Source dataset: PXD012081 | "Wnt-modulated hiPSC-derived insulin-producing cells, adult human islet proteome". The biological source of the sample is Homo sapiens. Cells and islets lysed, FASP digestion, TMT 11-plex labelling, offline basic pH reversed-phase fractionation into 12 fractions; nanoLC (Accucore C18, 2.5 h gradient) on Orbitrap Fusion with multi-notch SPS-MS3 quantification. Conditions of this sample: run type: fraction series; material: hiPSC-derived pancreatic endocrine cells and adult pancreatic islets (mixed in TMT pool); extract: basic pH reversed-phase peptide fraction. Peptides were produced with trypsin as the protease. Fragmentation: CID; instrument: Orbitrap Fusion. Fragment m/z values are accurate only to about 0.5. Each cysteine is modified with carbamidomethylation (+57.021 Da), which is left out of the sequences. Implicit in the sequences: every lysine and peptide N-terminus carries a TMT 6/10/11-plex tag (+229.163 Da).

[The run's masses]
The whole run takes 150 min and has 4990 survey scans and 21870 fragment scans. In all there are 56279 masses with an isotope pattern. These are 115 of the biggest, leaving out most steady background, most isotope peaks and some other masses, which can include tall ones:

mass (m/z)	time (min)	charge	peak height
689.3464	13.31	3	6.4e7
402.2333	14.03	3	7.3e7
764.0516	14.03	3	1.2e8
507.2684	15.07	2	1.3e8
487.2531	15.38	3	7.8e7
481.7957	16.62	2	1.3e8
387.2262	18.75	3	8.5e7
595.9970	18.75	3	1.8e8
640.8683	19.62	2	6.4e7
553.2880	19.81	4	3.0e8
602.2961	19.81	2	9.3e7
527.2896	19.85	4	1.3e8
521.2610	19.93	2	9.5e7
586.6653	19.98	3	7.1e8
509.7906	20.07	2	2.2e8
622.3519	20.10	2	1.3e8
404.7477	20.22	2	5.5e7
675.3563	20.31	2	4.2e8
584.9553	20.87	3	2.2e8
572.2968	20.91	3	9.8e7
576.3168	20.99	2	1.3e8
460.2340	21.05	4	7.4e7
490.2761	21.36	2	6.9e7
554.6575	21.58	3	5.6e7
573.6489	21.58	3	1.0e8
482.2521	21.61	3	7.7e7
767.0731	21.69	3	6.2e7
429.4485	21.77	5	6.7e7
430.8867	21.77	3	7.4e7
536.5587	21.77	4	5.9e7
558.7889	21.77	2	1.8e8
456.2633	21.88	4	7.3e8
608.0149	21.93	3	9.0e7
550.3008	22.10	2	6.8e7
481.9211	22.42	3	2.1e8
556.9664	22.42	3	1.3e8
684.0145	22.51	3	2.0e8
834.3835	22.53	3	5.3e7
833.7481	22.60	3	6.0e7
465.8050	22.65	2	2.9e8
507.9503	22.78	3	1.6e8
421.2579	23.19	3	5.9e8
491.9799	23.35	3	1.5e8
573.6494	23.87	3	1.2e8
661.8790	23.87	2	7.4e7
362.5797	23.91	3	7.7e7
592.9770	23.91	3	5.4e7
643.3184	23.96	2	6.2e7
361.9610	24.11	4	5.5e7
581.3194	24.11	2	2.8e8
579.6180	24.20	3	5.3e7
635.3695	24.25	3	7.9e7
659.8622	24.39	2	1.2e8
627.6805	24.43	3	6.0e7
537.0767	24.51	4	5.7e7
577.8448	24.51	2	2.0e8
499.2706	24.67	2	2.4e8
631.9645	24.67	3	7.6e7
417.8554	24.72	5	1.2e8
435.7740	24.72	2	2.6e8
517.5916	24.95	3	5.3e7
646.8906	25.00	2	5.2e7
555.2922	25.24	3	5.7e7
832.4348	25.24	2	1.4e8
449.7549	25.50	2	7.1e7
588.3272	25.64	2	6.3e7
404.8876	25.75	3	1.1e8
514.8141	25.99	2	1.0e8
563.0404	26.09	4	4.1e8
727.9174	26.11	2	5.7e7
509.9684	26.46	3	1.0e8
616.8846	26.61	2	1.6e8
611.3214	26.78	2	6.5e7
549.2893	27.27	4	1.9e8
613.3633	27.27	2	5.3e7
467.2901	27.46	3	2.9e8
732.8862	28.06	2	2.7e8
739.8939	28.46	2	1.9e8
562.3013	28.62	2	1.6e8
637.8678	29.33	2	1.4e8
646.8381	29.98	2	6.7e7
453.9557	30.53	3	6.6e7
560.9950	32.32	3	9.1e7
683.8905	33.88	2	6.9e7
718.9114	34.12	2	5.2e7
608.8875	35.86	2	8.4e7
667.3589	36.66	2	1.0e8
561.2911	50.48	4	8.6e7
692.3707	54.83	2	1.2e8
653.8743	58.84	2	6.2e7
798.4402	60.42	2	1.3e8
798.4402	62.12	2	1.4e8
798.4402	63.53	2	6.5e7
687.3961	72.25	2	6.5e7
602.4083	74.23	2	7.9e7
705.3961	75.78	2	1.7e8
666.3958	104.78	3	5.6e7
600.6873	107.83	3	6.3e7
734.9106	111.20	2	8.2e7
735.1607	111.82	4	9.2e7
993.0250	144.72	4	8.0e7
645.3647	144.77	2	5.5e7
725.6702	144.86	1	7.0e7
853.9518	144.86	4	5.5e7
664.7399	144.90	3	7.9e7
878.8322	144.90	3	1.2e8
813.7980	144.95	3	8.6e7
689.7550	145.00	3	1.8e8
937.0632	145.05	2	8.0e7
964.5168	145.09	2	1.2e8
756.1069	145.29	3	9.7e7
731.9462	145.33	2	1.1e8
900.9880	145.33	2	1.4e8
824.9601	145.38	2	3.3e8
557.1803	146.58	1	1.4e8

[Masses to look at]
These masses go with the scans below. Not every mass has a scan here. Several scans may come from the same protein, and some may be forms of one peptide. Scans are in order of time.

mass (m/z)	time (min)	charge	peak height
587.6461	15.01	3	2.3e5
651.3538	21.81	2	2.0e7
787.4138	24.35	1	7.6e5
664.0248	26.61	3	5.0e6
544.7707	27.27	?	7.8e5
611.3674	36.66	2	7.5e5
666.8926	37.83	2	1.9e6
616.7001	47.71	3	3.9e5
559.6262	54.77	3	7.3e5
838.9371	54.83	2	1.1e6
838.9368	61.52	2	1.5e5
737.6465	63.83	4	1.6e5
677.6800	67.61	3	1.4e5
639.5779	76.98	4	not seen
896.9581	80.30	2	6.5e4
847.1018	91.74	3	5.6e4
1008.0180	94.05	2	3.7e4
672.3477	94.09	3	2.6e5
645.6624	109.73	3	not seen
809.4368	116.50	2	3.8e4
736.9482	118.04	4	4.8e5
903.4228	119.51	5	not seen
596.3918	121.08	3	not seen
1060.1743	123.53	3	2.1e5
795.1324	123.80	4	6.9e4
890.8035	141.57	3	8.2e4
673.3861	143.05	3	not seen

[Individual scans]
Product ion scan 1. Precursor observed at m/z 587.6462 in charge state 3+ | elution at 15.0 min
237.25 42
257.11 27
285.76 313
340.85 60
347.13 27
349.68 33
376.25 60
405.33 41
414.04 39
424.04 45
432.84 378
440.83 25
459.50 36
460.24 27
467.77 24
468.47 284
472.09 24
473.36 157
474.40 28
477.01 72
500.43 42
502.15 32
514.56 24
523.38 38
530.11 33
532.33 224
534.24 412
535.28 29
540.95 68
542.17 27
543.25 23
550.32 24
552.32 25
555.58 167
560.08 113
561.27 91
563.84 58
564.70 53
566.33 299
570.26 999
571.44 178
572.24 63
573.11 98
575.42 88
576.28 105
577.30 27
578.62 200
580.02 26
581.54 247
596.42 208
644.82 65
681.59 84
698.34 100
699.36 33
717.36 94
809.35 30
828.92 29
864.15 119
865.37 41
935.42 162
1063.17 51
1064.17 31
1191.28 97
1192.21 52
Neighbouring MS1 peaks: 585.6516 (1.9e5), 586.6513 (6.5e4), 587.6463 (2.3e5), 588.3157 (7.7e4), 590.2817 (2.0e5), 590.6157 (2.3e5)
Top candidate: TEEQM(ox)AQQPPK
Confidence: confident
Protein: GRAM domain-containing protein 4 (GRAMD4, Q6IC98)
Peaks accounted for:
| m/z | ion |
|---|---|
| 570.26 | y(3)+ |
| 432.84 | b(5)++ |
| 285.76 | y(3)++ |
| 468.47 | b(6)++ |
| 581.54 | parent-H2O+++ |
| 532.33 | b(7)++ |
| 596.42 | b(8)++ |
| 571.44 | y(3)+ isotope |
| 935.42 | b(6)+ |
| 473.36 | y(2)+ |
| 864.15 | b(5)+ |
| 698.34 | y(4)+ |
| 1191.28 | b(8)+ |
| 717.36 | b(4)+ |
| 644.82 | b(9)++ |
| 376.25 | y(1)+ |
| 1192.21 | b(8)+ isotope |
| 237.25 | y(2)++ |
| 699.36 | y(4)+ isotope |
| 349.68 | y(4)++ |
| 474.40 | y(2)+ isotope |
| 460.24 | b(2)+ |
| 552.32 | y(3)-H2O+ |

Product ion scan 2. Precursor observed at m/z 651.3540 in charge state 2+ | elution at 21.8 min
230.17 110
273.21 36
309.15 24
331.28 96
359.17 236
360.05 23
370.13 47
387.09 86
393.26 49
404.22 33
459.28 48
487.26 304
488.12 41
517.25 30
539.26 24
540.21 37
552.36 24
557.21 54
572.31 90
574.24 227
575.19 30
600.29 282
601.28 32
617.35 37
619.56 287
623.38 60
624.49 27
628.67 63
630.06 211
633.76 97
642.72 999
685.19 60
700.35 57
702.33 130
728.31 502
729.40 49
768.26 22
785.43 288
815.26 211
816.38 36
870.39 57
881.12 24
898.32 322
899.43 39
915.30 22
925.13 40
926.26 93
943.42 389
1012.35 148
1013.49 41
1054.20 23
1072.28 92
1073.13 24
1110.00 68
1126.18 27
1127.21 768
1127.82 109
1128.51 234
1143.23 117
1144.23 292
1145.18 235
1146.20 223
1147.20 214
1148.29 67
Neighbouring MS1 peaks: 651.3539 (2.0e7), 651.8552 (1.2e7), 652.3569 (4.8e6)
Top candidate: EQLQGLNDR
Confidence: confident
Protein: Neurofilament medium polypeptide (NEFM, P07197) (or a close relative)
Peaks accounted for:
| m/z | ion |
|---|---|
| 642.72 | parent-H2O++ |
| 728.31 | b(4)+ |
| 943.42 | y(8)+ |
| 898.32 | b(6)+ |
| 487.26 | b(2)+ |
| 785.43 | b(5)+ |
| 600.29 | b(3)+ |
| 359.17 | b(1)+ |
| 574.24 | y(5)+ |
| 815.26 | y(7)+ |
| 702.33 | y(6)+ |
| 331.28 | a(1)+ |
| 572.31 | a(3)+ |
| 387.09 | y(3)-NH3+ |
| 685.19 | y(6)-NH3+ |
| 700.35 | a(4)+ |
| 557.21 | y(5)-NH3+ |
| 729.40 | b(4)+ isotope |
| 459.28 | a(2)+ |
| 488.12 | b(2)+ isotope |
| 899.43 | b(6)+ isotope |
| 816.38 | y(7)+ isotope |
| 404.22 | y(3)+ |
| 601.28 | b(3)+ isotope |
| 517.25 | y(4)+ |
| 575.19 | y(5)+ isotope |
| 360.05 | b(1)+ isotope |
| 768.26 | b(5)-NH3+ |

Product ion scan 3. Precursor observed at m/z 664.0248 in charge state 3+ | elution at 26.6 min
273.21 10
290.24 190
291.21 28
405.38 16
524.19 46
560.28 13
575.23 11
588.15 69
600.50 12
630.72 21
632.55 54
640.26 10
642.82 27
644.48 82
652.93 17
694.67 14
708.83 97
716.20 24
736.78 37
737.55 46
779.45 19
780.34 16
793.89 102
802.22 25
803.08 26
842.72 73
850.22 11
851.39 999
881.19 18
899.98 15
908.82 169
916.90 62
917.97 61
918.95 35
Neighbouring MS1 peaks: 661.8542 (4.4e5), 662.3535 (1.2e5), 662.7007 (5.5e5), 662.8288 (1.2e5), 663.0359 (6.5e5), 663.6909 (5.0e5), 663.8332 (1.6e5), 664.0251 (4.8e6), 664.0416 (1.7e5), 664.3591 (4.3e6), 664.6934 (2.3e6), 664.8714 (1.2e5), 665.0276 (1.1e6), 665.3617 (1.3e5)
Top candidate: SNEKEQLQGLN(deam)DR
Confidence: confident
Protein: Neurofilament medium polypeptide (NEFM, P07197)
Peaks accounted for:
| m/z | ion |
|---|---|
| 851.39 | b(11)++ |
| 290.24 | y(2)+ |
| 908.82 | b(12)++ |
| 793.89 | b(10)++ |
| 708.83 | b(8)++ |
| 644.48 | b(7)++ |
| 588.15 | b(6)++ |
| 736.78 | b(9)++ |
| 716.20 | y(10)++ |

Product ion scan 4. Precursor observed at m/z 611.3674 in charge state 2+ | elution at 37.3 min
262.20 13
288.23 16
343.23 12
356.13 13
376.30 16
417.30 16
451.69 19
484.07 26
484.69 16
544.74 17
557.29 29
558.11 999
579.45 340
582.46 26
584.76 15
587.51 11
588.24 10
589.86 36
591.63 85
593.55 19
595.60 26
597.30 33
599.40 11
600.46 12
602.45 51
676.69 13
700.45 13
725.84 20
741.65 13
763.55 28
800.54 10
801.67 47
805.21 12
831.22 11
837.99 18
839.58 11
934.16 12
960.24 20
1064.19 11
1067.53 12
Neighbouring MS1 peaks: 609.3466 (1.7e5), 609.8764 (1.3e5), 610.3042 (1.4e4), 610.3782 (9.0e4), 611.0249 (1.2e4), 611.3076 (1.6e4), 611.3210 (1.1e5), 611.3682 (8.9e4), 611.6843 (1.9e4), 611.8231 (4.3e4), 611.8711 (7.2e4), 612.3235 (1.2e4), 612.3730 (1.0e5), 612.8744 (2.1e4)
Top candidate: VGVASGHLPR
Confidence: possible
Protein: B box and SPRY domain-containing protein (BSPRY, Q5W0U4), if the peptide is right
Peaks accounted for:
| m/z | ion |
|---|---|
| 579.45 | y(5)+ |
| 602.45 | parent-H2O++ |

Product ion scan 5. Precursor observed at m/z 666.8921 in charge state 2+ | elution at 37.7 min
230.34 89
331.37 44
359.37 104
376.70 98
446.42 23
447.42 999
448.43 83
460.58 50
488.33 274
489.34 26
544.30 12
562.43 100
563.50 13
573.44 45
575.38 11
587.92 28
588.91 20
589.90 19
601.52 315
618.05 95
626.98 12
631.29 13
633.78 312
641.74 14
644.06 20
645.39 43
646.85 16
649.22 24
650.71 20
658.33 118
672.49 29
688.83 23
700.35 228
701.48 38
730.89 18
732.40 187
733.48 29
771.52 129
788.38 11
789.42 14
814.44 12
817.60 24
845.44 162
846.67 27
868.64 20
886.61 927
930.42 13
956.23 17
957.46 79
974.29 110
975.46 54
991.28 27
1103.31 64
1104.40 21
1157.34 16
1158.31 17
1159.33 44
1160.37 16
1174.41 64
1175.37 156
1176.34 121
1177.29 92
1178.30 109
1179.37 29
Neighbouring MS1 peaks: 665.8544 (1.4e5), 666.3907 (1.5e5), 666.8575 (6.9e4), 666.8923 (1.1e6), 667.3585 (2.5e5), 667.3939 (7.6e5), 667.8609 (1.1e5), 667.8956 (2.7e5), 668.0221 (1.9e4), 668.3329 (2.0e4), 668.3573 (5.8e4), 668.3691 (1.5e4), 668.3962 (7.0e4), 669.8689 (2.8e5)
Top candidate: EELVADAK
Confidence: confident
Protein: Neurofilament medium polypeptide (NEFM, P07197)
Peaks accounted for:
| m/z | ion |
|---|---|
| 447.42 | y(2)+ |
| 886.61 | b(6)+ |
| 601.52 | b(3)+ |
| 633.78 | y(4)+ |
| 488.33 | b(2)+ |
| 700.35 | b(4)+ |
| 732.40 | y(5)+ |
| 845.44 | y(6)+ |
| 771.52 | b(5)+ |
| 359.37 | b(1)+ |
| 562.43 | y(3)+ |
| 448.43 | y(2)+ isotope |
| 957.46 | b(7)+ |
| 573.44 | a(3)+ |
| 331.37 | a(1)+ |
| 701.48 | b(4)+ isotope |
| 733.48 | y(5)+ isotope |
| 672.49 | a(4)+ |
| 489.34 | b(2)+ isotope |
| 868.64 | b(6)-H2O+ |
| 563.50 | y(3)+ isotope |

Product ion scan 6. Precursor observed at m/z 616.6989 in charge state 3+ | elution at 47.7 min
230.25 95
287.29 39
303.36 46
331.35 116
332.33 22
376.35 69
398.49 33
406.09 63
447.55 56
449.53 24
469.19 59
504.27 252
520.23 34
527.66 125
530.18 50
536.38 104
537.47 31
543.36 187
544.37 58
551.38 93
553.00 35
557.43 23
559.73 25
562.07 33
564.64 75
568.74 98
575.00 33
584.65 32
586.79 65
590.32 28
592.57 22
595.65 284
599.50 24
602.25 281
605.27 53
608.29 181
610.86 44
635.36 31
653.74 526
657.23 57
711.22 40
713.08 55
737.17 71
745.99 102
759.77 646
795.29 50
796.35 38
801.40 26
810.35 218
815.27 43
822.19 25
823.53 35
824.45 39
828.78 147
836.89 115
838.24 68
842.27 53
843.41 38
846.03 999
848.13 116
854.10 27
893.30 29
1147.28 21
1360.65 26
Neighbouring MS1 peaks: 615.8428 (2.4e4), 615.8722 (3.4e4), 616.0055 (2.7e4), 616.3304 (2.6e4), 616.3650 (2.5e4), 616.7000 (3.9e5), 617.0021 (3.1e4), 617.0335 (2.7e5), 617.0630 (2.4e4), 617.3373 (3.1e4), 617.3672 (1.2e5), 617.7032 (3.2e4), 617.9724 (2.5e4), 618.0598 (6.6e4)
Top candidate: TPDAVELCKK
Confidence: confident
Protein: Acetyl-coenzyme A transporter 1 (SLC33A1, O00400)
Peaks accounted for:
| m/z | ion |
|---|---|
| 759.77 | y(9)++ |
| 653.74 | y(7)++ |
| 504.27 | y(4)++ |
| 543.36 | b(3)+ |
| 331.35 | b(1)+ |
| 568.74 | y(5)++ |
| 737.17 | b(9)++ |
| 376.35 | y(1)+ |
| 544.37 | b(3)+ isotope |
| 303.36 | a(1)+ |
| 711.22 | y(8)++ |
| 824.45 | b(6)-H2O+ |

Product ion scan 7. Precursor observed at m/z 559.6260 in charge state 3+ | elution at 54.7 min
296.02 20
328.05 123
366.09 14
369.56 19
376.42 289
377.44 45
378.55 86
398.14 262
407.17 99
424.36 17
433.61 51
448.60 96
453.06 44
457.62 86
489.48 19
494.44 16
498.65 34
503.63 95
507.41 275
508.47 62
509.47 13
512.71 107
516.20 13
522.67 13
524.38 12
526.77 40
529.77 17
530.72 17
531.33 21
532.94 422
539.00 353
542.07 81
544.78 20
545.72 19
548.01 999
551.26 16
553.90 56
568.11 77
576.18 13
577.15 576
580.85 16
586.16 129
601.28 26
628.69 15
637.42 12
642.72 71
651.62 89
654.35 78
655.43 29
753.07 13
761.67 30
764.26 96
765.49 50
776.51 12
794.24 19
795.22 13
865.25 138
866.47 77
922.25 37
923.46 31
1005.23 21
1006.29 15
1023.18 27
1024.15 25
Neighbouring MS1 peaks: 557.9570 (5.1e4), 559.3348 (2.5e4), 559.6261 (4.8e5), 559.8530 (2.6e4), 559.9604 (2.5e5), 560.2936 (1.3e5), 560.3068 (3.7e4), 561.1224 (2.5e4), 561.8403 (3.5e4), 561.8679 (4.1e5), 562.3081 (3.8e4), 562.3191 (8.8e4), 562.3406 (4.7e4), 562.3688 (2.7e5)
Top candidate: LEEYTGTM(ox)MK
Confidence: confident
Protein: Secretagogin (SCGN, O76038)
Peaks accounted for:
| m/z | ion |
|---|---|
| 577.15 | b(8)-H2O++ |
| 539.00 | y(7)++ |
| 376.42 | y(1)+ |
| 507.41 | y(2)+ |
| 865.25 | b(5)+ |
| 586.16 | b(8)++ |
| 328.05 | y(3)++ |
| 512.71 | b(7)++ |
| 407.17 | y(5)++ |
| 764.26 | b(4)+ |
| 651.62 | b(9)++ |
| 457.62 | y(6)++ |
| 378.55 | y(4)++ |
| 654.35 | y(3)+ |
| 508.47 | y(2)+ isotope |
| 553.90 | parent-H2O+++ |
| 377.44 | y(1)+ isotope |
| 655.43 | y(3)+ isotope |
| 601.28 | b(3)+ |

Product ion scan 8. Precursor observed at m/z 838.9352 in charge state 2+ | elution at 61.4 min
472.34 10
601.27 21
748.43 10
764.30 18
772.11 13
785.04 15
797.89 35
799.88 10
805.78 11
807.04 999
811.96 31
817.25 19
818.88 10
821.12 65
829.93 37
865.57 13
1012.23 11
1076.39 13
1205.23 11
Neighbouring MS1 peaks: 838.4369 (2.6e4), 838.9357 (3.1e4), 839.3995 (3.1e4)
Top candidate: LEEYTGTM(ox)MK
Confidence: possible
Close rivals: LEEYTGTMM(ox)K (possible)
The fragments leave the site open.
Protein: Secretagogin (SCGN, O76038)
Peaks accounted for (best match):
| m/z | ion |
|---|---|
| 829.93 | parent-H2O++ |
| 601.27 | b(3)+ |

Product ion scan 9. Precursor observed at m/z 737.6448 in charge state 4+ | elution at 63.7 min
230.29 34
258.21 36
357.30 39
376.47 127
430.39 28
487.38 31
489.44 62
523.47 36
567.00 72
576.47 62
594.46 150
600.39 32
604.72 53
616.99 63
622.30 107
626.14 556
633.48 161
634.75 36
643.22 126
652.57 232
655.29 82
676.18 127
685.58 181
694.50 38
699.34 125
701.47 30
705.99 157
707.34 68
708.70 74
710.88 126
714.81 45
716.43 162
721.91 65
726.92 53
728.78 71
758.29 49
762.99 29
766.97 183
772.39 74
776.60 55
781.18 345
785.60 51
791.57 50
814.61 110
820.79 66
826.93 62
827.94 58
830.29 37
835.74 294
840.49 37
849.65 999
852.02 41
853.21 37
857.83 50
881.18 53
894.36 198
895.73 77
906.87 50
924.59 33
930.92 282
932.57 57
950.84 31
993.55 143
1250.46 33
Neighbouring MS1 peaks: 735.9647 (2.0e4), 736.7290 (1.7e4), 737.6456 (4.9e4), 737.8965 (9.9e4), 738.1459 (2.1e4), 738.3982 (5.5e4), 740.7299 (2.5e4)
Top candidate: SEGTPEKPLYHPCVCTGSIK
Confidence: confident
Protein: E3 ubiquitin-protein ligase MARCHF6 (MARCHF6, O60337)
Peaks accounted for:
| m/z | ion |
|---|---|
| 849.65 | b(11)++ |
| 626.14 | y(9)++ |
| 781.18 | b(10)++ |
| 652.57 | b(13)+++ |
| 894.36 | y(6)+ |
| 766.97 | y(11)-H2O++ or b(16)-NH3+++ |
| 685.58 | b(14)+++ or y(10)-H2O++ |
| 716.43 | y(5)-H2O+ |
| 633.48 | y(4)+ |
| 594.46 | b(7)++ |
| 993.55 | y(7)+ |
| 376.47 | y(1)+ |
| 643.22 | b(8)++ |
| 699.34 | b(9)++ |
| 489.44 | y(2)+ |
| 576.47 | y(3)+ |
| 881.18 | y(13)++ |
| 694.50 | y(10)++ |
| 830.29 | b(6)+ |
| 701.47 | b(5)+ |

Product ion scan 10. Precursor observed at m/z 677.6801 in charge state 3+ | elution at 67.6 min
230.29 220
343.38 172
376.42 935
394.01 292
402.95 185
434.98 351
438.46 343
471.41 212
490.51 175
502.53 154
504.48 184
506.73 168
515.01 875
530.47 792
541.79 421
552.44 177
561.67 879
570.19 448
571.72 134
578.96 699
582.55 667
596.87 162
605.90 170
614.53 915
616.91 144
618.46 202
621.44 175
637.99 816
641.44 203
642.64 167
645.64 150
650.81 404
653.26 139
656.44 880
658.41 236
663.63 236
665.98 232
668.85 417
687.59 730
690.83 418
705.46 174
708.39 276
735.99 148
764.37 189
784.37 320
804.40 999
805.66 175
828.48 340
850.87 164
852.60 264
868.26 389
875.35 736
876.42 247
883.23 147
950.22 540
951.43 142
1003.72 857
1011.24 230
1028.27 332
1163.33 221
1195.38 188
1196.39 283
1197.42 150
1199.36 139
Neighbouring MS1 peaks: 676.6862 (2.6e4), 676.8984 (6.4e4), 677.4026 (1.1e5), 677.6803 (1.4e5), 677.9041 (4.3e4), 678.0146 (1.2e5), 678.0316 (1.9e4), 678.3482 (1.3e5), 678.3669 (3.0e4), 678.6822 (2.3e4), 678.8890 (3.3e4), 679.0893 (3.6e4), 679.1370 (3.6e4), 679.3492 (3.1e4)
Top candidate: LFQSVAQCCM(ox)GQK
Confidence: confident
Protein: CCR4-NOT transcription complex subunit 1 (CNOT1, A5YKK6)
Peaks accounted for:
| m/z | ion |
|---|---|
| 804.40 | b(5)+ |
| 376.42 | y(1)+ |
| 614.53 | y(8)++ |
| 515.01 | y(6)++ |
| 875.35 | b(6)+ |
| 578.96 | y(7)++ |
| 582.55 | b(8)++ |
| 868.26 | y(5)+ |
| 438.46 | b(6)++ |
| 828.48 | b(12)++ |
| 1028.27 | y(6)+ |
| 708.39 | y(4)+ |
| 876.42 | b(6)+ isotope |
| 663.63 | y(9)++ |
| 618.46 | b(3)+ |
| 764.37 | b(11)++ |
| 504.48 | y(2)+ |
| 705.46 | b(4)+ |
| 343.38 | b(1)+ |
| 502.53 | b(7)++ |
| 735.99 | b(10)++ |
| 653.26 | b(9)-H2O++ |

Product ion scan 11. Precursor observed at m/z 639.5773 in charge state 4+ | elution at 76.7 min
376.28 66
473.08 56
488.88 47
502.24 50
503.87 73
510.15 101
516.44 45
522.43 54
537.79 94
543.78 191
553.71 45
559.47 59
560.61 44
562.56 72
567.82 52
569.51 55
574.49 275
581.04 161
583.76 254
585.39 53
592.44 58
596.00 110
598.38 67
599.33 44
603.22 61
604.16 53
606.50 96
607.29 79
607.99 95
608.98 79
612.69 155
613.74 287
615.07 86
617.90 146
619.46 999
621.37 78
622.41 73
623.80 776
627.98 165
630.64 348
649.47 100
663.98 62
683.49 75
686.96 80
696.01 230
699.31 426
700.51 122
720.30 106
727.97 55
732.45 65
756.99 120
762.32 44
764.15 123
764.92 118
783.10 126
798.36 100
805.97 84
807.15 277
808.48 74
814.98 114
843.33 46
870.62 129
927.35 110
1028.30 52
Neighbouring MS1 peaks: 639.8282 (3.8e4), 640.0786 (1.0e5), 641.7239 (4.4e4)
Top candidate: ILAGDVETHAEM(ox)VHSAFQAQR
Confidence: confident
Protein: Adenylyl cyclase-associated protein 2 (CAP2, P40123)
Peaks accounted for:
| m/z | ion |
|---|---|
| 699.31 | b(5)+ |
| 807.15 | y(7)+ |
| 583.76 | b(14)+++ or b(9)++ |
| 696.01 | y(12)++ |
| 543.78 | y(14)+++ |
| 612.69 | b(15)+++ |
| 764.15 | y(13)++ |
| 756.99 | b(12)++ |
| 814.98 | y(14)++ |
| 927.35 | b(7)+ or y(8)-NH3+ |
| 596.00 | y(10)++ |
| 720.30 | y(6)+ |
| 798.36 | b(6)+ |
| 683.49 | b(11)++ |
| 502.24 | y(4)+ |

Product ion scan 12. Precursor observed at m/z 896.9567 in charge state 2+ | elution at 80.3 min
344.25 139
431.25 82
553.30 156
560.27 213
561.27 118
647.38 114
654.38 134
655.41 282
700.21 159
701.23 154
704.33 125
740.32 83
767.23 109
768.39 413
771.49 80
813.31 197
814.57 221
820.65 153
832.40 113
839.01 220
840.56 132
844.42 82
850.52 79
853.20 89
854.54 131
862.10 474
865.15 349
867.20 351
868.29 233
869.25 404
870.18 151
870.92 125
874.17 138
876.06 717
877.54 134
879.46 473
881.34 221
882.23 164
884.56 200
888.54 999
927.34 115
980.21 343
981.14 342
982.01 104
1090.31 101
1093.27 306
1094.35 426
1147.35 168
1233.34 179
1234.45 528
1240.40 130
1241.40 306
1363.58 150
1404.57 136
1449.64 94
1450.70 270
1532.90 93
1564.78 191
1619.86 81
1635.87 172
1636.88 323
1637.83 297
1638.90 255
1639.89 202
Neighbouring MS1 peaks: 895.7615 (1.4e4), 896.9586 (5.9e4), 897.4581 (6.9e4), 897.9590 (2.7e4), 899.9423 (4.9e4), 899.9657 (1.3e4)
Top candidate: NSESGYILFYQSR
Confidence: confident
Protein: Ubiquitin carboxyl-terminal hydrolase 12 (USP12, O75317) (or a close relative)
Peaks accounted for:
| m/z | ion |
|---|---|
| 867.20 | b(6)+ |
| 980.21 | b(7)+ |
| 1093.27 | b(8)+ |
| 868.29 | b(6)+ isotope |
| 560.27 | b(3)+ |
| 813.31 | y(6)+ |
| 1233.34 | y(10)+ |
| 700.21 | y(5)+ |
| 553.30 | y(4)+ |
| 344.25 | b(1)+ |
| 1240.40 | b(9)+ |
| 704.33 | b(5)+ |
| 647.38 | b(4)+ |
| 1449.64 | y(12)+ |
| 431.25 | b(2)+ |

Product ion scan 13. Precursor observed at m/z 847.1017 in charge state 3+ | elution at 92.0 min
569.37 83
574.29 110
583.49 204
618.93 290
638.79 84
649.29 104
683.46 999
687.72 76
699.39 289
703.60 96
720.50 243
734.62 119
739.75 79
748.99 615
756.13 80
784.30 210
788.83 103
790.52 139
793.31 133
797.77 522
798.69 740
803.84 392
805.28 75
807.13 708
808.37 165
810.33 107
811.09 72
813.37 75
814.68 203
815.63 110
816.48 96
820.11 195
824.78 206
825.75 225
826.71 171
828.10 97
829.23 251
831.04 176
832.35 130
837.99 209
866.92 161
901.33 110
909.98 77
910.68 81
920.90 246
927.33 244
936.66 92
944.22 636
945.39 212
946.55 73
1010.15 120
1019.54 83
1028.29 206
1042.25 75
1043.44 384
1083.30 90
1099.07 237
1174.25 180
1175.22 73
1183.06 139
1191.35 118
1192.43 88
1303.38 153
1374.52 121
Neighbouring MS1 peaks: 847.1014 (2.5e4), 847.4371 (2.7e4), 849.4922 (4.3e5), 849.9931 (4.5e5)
Relative to scan 11, this peptide measures about 16.00 Da lighter. The peaks in common include scan 11's b(5)+, b(11)++ and y(7)+. Moved by the same mass, divided by the ion's charge: that scan's b(12)++ to 748.99, y(12)++ to 687.72, y(13)++ to 756.13.
Top candidate: ILAGDVETHAEMVHSAFQAQR
Confidence: confident
Protein: Adenylyl cyclase-associated protein 2 (CAP2, P40123)
Peaks accounted for:
| m/z | ion |
|---|---|
| 683.46 | b(11)++ |
| 798.69 | b(13)++ |
| 807.13 | y(7)+ |
| 944.22 | y(8)+ |
| 748.99 | b(12)++ |
| 1043.44 | y(9)+ |
| 618.93 | b(10)++ |
| 699.39 | b(5)+ |
| 920.90 | y(16)++ |
| 927.33 | b(7)+ |
| 1099.07 | y(20)++ |
| 945.39 | y(8)+ isotope |
| 1028.29 | b(8)+ |
| 1174.25 | y(10)+ or b(20)-H2O++ |
| 866.92 | b(14)++ |
| 1303.38 | y(11)+ |
| 1183.06 | b(20)++ |
| 1374.52 | y(12)+ |
| 649.29 | y(5)+ |
| 1083.30 | b(18)++ |
| 1019.54 | b(17)++ |
| 910.68 | b(15)++ |
| 756.13 | y(13)++ |
| 739.75 | b(12)-H2O++ |
| 687.72 | y(12)++ |
| 1042.25 | y(19)++ |

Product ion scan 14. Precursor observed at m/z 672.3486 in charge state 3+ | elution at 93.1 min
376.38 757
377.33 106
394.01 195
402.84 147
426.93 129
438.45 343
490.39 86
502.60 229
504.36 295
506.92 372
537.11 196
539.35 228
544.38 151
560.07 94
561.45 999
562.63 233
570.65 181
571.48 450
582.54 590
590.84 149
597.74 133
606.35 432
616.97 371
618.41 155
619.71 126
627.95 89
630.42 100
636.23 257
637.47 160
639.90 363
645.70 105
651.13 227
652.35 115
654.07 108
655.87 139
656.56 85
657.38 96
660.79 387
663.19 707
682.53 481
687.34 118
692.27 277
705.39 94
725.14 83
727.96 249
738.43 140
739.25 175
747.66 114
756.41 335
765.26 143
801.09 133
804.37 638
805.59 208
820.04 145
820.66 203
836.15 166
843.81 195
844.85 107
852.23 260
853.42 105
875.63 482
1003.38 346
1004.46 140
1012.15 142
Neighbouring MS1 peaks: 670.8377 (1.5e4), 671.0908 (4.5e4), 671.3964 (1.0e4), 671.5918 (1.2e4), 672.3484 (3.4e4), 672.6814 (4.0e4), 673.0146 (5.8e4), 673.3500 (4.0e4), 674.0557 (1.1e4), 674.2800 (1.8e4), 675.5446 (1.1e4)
Against scan 10, the neutral mass is about 15.99 Da lighter. Recurring here: that scan's b(4)+, b(5)+, b(6)+, b(6)++, b(7)++, b(8)++, y(1)+ and y(2)+. Moved by the same mass, divided by the ion's charge: that scan's b(10)++ to 727.96, b(11)++ to 756.41, b(12)++ to 820.66, y(4)+ to 692.27, y(5)+ to 852.23.
Top candidate: LFQSVAQCCMGQK
Confidence: confident
Protein: CCR4-NOT transcription complex subunit 1 (CNOT1, A5YKK6)
Peaks accounted for:
| m/z | ion |
|---|---|
| 561.45 | y(3)+ |
| 376.38 | y(1)+ |
| 804.37 | b(5)+ |
| 582.54 | b(8)++ |
| 875.63 | b(6)+ |
| 606.35 | y(8)++ |
| 506.92 | y(6)++ |
| 1003.38 | b(7)+ |
| 438.45 | b(6)++ |
| 756.41 | b(11)++ |
| 504.36 | y(2)+ |
| 692.27 | y(4)+ |
| 852.23 | y(5)+ |
| 727.96 | b(10)++ |
| 562.63 | y(3)+ isotope |
| 502.60 | b(7)++ |
| 820.66 | b(12)++ |
| 570.65 | y(7)++ |
| 618.41 | b(3)+ |
| 1004.46 | b(7)+ isotope |
| 655.87 | y(9)++ |
| 687.34 | b(4)-H2O+ |
| 377.33 | y(1)+ isotope |
| 853.42 | y(5)+ isotope |
| 705.39 | b(4)+ |
| 490.39 | b(2)+ |

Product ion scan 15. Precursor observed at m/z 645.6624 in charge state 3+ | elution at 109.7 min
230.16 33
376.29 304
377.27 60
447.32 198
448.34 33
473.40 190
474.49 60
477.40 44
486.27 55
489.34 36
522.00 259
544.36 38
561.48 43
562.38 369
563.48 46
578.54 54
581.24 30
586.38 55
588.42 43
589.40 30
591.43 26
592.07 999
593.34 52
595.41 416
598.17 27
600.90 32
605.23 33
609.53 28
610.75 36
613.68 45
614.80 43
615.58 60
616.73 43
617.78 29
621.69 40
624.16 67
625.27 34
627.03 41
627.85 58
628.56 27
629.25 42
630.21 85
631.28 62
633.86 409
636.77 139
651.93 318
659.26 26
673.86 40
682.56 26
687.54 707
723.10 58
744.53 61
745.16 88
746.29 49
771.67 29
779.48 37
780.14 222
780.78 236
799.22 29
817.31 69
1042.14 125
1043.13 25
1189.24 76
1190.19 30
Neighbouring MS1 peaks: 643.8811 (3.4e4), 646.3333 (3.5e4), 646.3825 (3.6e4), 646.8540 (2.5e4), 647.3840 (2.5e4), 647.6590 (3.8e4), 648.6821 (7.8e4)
Top candidate: MYGCTEAFLADAK
Confidence: confident
Protein: MYND-type zinc finger-containing chromatin reader ZMYND8 (ZMYND8, Q9ULU4)
Peaks accounted for:
| m/z | ion |
|---|---|
| 687.54 | b(10)++ |
| 595.41 | b(8)++ |
| 562.38 | y(3)+ |
| 651.93 | b(9)++ |
| 376.29 | y(1)+ |
| 522.00 | b(7)++ |
| 780.78 | b(12)++ |
| 447.32 | y(2)+ |
| 745.16 | b(11)++ |
| 377.27 | y(1)+ isotope |
| 486.27 | b(6)++ |
| 563.48 | y(3)+ isotope |
| 544.36 | y(3)-H2O+ |
| 448.34 | y(2)+ isotope |
| 581.24 | b(3)+ |

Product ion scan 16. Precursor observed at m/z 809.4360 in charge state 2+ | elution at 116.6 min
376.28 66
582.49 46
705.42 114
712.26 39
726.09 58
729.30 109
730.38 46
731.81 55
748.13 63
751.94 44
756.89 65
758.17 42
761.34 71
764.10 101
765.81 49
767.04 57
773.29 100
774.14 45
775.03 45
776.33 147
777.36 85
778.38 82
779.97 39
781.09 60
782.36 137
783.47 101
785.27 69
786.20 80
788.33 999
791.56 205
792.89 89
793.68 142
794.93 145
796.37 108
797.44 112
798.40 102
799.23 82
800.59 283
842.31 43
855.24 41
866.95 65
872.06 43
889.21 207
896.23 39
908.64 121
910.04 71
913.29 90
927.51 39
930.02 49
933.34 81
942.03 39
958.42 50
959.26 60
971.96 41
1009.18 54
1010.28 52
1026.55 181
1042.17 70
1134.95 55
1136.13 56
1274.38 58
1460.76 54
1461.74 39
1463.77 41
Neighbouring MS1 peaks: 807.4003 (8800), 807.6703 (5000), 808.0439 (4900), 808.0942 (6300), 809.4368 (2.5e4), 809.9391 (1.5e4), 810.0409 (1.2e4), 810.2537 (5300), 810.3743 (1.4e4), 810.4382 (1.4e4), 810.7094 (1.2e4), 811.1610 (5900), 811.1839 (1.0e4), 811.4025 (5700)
Top candidate: NTMEALPACLLR
Confidence: probable
Protein: Thymidine kinase, cytosolic (TK1, P04183)
Peaks accounted for:
| m/z | ion |
|---|---|
| 800.59 | parent-H2O++ |
| 889.21 | b(6)+ |
| 776.33 | b(5)+ |
| 705.42 | b(4)+ |
| 729.30 | y(6)+ |
| 913.29 | y(8)+ |
| 777.36 | b(5)+ isotope |
| 958.42 | a(7)+ |
| 730.38 | y(6)+ isotope |
| 842.31 | y(7)+ |
| 758.17 | b(5)-H2O+ |
| 712.26 | y(6)-NH3+ |

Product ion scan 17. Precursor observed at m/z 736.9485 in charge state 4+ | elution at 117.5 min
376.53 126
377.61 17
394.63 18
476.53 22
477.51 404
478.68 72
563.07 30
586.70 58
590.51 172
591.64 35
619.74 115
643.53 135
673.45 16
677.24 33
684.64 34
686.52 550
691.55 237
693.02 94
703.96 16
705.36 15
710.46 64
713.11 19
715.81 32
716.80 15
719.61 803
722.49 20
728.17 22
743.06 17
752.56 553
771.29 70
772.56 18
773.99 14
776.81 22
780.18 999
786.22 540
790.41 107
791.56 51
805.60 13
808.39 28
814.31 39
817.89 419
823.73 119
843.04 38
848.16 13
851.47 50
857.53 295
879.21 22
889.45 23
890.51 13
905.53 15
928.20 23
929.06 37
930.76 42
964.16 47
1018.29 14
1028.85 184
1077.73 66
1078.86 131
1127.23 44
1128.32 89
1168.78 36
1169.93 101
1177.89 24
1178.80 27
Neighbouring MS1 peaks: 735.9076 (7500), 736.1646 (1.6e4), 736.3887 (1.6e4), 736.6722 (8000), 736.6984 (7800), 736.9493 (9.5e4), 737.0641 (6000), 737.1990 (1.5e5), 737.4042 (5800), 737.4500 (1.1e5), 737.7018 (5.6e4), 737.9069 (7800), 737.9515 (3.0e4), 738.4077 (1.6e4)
Top candidate: KAESPVKEEAVAEVVTITK
Confidence: confident
Protein: Neurofilament medium polypeptide (NEFM, P07197)
Peaks accounted for:
| m/z | ion |
|---|---|
| 752.56 | b(15)+++ |
| 786.22 | b(16)+++ |
| 477.51 | y(2)+ |
| 857.53 | b(4)-NH3+ or b(18)+++ |
| 691.55 | y(4)+ |
| 1028.85 | b(13)++ |
| 590.51 | y(3)+ |
| 643.53 | b(12)+++ |
| 376.53 | y(1)+ |
| 823.73 | b(17)+++ |
| 619.74 | b(11)+++ |
| 790.41 | y(5)+ |
| 478.68 | y(2)+ isotope |
| 791.56 | y(5)+ isotope |
| 964.16 | b(12)++ |
| 591.64 | y(3)+ isotope |
| 879.21 | b(10)++ |
| 377.61 | y(1)+ isotope |

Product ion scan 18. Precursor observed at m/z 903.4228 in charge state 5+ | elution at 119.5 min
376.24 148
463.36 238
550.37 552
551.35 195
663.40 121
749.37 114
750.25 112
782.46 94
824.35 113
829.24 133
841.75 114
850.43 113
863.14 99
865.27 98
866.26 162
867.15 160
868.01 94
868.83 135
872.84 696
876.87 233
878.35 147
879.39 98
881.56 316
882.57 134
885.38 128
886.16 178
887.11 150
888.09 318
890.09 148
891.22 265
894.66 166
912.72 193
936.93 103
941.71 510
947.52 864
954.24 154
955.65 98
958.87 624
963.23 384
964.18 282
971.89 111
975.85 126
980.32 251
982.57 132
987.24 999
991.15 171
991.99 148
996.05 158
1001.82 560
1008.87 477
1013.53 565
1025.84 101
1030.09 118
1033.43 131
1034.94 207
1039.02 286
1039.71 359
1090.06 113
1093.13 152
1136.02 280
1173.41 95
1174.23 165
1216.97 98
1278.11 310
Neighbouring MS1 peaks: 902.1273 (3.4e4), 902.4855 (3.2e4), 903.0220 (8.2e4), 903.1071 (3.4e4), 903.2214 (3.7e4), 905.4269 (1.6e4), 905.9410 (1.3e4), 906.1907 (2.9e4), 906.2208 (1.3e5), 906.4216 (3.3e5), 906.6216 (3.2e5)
Top candidate: unassigned

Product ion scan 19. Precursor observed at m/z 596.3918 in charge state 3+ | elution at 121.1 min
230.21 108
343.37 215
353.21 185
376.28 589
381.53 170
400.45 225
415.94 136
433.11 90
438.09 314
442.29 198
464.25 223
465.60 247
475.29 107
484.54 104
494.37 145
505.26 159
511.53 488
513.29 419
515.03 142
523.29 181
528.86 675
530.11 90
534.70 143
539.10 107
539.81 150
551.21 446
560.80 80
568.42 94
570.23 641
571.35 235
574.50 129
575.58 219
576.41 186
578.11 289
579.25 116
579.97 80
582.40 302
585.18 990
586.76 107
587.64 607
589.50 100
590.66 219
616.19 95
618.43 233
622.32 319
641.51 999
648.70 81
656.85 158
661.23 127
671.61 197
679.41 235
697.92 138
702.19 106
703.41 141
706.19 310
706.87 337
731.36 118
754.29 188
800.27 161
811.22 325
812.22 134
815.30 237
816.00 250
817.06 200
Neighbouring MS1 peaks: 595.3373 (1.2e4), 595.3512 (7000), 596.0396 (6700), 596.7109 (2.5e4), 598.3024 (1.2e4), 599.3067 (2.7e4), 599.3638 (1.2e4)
Top candidate: KVLQEILEK
Confidence: confident
Protein: YEATS domain-containing protein 2 (YEATS2, Q9ULM3)
Peaks accounted for:
| m/z | ion |
|---|---|
| 585.18 | b(6)++ |
| 528.86 | b(5)++ |
| 587.64 | b(1)+ |
| 376.28 | y(1)+ |
| 551.21 | y(7)++ |
| 706.87 | b(8)++ |
| 618.43 | y(3)+ |
| 400.45 | b(3)++ |
| 464.25 | b(4)++ |
| 590.66 | parent-H2O+++ |
| 505.26 | y(2)+ |
| 731.36 | y(4)+ |

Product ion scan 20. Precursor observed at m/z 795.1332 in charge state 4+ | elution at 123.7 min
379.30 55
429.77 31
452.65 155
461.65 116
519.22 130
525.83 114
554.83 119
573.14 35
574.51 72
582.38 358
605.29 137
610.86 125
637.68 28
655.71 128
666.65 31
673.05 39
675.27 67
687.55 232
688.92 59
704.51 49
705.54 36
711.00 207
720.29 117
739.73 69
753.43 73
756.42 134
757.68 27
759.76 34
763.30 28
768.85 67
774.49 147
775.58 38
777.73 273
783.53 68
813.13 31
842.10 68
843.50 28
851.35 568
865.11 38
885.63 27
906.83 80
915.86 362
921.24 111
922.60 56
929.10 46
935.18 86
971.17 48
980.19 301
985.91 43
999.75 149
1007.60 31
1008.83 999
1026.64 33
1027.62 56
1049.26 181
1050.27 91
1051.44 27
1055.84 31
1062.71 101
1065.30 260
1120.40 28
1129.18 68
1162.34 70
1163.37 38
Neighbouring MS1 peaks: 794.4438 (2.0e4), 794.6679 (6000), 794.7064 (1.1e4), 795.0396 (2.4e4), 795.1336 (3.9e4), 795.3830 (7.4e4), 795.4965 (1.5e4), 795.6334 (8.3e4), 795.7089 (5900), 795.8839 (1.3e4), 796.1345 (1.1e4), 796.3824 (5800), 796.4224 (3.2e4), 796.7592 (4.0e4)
Top candidate: NTEISFQLGEEFDETTADDRNCK
Confidence: confident
Protein: Fatty acid-binding protein, brain (FABP7, O15540)
Peaks accounted for:
| m/z | ion |
|---|---|
| 1008.83 | y(15)++ |
| 851.35 | y(12)++ |
| 915.86 | y(13)++ |
| 980.19 | y(14)++ |
| 777.73 | y(11)++ |
| 1065.30 | y(16)++ |
| 1049.26 | b(7)+ |
| 519.22 | y(2)-NH3+ or y(6)++ |
| 921.24 | y(5)+ or b(6)+ |
| 1050.27 | b(7)+ isotope |
| 935.18 | b(14)++ |
| 1162.34 | b(8)+ |
| 1163.37 | b(8)+ isotope |

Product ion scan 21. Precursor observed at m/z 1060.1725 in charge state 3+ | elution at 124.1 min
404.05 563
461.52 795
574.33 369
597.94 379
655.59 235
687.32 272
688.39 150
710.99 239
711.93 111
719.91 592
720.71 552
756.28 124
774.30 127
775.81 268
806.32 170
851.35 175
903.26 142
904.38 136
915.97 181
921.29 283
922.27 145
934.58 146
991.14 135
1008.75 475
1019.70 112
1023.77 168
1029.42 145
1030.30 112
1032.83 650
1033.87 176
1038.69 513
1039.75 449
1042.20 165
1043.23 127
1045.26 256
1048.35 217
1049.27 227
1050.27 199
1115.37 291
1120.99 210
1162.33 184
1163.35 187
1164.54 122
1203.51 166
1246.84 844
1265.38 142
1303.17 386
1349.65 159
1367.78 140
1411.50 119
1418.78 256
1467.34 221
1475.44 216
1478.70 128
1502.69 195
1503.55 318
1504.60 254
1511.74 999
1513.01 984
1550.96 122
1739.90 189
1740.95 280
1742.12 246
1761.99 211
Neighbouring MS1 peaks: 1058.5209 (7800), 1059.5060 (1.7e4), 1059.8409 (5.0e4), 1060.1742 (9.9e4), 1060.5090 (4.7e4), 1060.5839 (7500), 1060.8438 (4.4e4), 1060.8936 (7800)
Top candidate: NTEISFQ(deam)LGEEFDETTADDRNCK
Confidence: possible
Close rivals: NTEISFQLGEEFDETTADDRN(deam)CK (unlikely)
The fragments leave the site open.
Protein: Fatty acid-binding protein, brain (FABP7, O15540), if the peptide is right
Peaks accounted for (best match):
| m/z | ion |
|---|---|
| 1246.84 | y(19)++ |
| 461.52 | y(5)++ or b(6)++ |
| 719.91 | y(10)++ |
| 404.05 | y(4)++ |
| 1008.75 | y(15)++ |
| 1303.17 | y(20)++ |
| 574.33 | b(3)+ |
| 921.29 | y(5)+ or b(6)+ |
| 1740.95 | b(13)+ |
| 687.32 | b(4)+ |
| 1742.12 | b(13)+ isotope |
| 655.59 | y(9)++ |
| 851.35 | y(12)++ |
| 806.32 | y(4)+ |
| 1203.51 | b(9)-NH3+ or y(18)++ |
| 1349.65 | b(10)+ |
| 688.39 | b(4)+ isotope |
| 1265.38 | b(20)++ |
| 1367.78 | y(21)++ |
| 1478.70 | b(11)+ |
| 774.30 | b(5)+ |
| 756.28 | b(5)-H2O+ |

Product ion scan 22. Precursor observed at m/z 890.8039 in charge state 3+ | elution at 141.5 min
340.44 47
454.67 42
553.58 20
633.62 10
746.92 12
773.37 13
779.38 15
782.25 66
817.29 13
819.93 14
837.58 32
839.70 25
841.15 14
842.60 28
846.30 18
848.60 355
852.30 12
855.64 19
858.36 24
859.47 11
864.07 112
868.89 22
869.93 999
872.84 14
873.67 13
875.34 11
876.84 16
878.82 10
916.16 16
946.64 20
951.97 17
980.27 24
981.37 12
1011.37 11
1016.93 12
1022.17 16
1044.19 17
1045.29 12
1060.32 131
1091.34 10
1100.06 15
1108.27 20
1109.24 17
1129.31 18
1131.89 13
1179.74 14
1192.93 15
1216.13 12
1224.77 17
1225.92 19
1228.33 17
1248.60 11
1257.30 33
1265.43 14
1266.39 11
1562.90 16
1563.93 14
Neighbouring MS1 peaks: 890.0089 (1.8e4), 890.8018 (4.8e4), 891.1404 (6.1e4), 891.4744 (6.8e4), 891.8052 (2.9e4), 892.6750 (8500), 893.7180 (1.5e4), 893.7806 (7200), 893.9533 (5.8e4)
Top candidate: DM(ox)M(ox)ELVQPSISGVDLDKFR
Confidence: likely
Close rivals: APERRPAEELNRTGPEGYSVGR (unlikely)
Another sequence also explains some of the peaks.
Protein: Secretagogin (SCGN, O76038), if the peptide is right
Peaks accounted for (best match):
| m/z | ion |
|---|---|
| 782.25 | y(12)++ |
| 340.44 | y(3)++ |
| 980.27 | b(6)+ |
| 981.37 | b(6)+ isotope |

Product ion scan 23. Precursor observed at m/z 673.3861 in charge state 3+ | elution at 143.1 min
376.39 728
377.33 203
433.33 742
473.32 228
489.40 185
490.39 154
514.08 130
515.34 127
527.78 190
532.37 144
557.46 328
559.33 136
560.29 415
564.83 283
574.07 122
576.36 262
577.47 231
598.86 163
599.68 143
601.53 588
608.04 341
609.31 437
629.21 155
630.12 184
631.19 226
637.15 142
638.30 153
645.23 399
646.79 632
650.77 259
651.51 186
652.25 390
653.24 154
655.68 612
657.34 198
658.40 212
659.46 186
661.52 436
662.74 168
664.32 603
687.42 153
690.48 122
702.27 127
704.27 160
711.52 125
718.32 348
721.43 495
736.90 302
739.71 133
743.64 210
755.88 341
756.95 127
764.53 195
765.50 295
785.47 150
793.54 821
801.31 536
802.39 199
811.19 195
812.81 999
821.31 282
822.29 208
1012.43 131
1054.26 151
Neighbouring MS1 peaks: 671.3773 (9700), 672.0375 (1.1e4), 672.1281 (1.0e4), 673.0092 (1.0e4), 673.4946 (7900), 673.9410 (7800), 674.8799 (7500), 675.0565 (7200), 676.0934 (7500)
Top candidate: TLLPM(ox)PGVM(ox)VGDIGK
Confidence: confident
Protein: Peroxisomal acyl-coenzyme A oxidase 3 (ACOX3, O15254)
Peaks accounted for:
| m/z | ion |
|---|---|
| 793.54 | b(13)++ |
| 433.33 | y(2)+ |
| 376.39 | y(1)+ |
| 601.53 | b(9)++ |
| 609.31 | y(10)++ |
| 661.52 | y(4)+ |
| 718.32 | y(5)+ |
| 557.46 | b(3)+ |
| 736.90 | b(12)++ |
| 377.33 | y(1)+ isotope |
| 527.78 | b(8)++ |
| 532.37 | y(8)++ |

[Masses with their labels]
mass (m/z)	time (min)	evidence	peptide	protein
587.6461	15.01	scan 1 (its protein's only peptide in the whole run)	TEEQM(ox)AQQPPK	GRAMD4 (rests on one peptide)
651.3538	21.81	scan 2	EQLQGLNDR	NEFM (or a close relative)
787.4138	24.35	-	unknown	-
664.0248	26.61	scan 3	SNEKEQLQGLN(deam)DR	NEFM
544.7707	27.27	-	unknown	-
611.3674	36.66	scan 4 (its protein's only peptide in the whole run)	VGVASGHLPR (uncertain)	BSPRY, if the peptide is right (rests on one peptide)
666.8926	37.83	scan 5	EELVADAK	NEFM
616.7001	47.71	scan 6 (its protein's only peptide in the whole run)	TPDAVELCKK	SLC33A1 (rests on one peptide)
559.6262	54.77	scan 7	LEEYTGTM(ox)MK	SCGN
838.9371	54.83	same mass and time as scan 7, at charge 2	LEEYTGTM(ox)MK	SCGN
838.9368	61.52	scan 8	LEEYTGTM(ox)MK (site uncertain)	SCGN
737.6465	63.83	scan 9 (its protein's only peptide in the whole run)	SEGTPEKPLYHPCVCTGSIK	MARCHF6 (rests on one peptide)
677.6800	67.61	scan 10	LFQSVAQCCM(ox)GQK	CNOT1
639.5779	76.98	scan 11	ILAGDVETHAEM(ox)VHSAFQAQR	CAP2
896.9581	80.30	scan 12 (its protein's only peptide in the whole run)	NSESGYILFYQSR	USP12 (or a close relative) (rests on one peptide)
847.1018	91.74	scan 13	ILAGDVETHAEMVHSAFQAQR	CAP2
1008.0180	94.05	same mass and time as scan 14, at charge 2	LFQSVAQCCMGQK	CNOT1
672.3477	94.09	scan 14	LFQSVAQCCMGQK	CNOT1
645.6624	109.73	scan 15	MYGCTEAFLADAK	ZMYND8
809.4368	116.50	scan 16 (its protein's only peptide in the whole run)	NTMEALPACLLR	TK1 (rests on one peptide)
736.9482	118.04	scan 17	KAESPVKEEAVAEVVTITK	NEFM
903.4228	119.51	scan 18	unknown	-
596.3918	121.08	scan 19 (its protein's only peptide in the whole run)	KVLQEILEK	YEATS2 (rests on one peptide)
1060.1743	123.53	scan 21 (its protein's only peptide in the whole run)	NTEISFQ(deam)LGEEFDETTADDRNCK (uncertain)	FABP7, if the peptide is right (rests on one peptide)
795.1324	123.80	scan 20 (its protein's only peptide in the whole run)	NTEISFQLGEEFDETTADDRNCK	FABP7 (rests on one peptide)
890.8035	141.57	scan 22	DM(ox)M(ox)ELVQPSISGVDLDKFR (uncertain)	SCGN, if the peptide is right
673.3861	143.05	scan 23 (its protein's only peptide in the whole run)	TLLPM(ox)PGVM(ox)VGDIGK	ACOX3 (rests on one peptide)

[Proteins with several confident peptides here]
- Scans 2, 3, 5 and 17: 4 peptides of Neurofilament medium polypeptide (NEFM, P07197). These scans cover residues 99-111, 599-606 and 733-751 of its 916 residues. 1 of the peptides could also come from a close relative.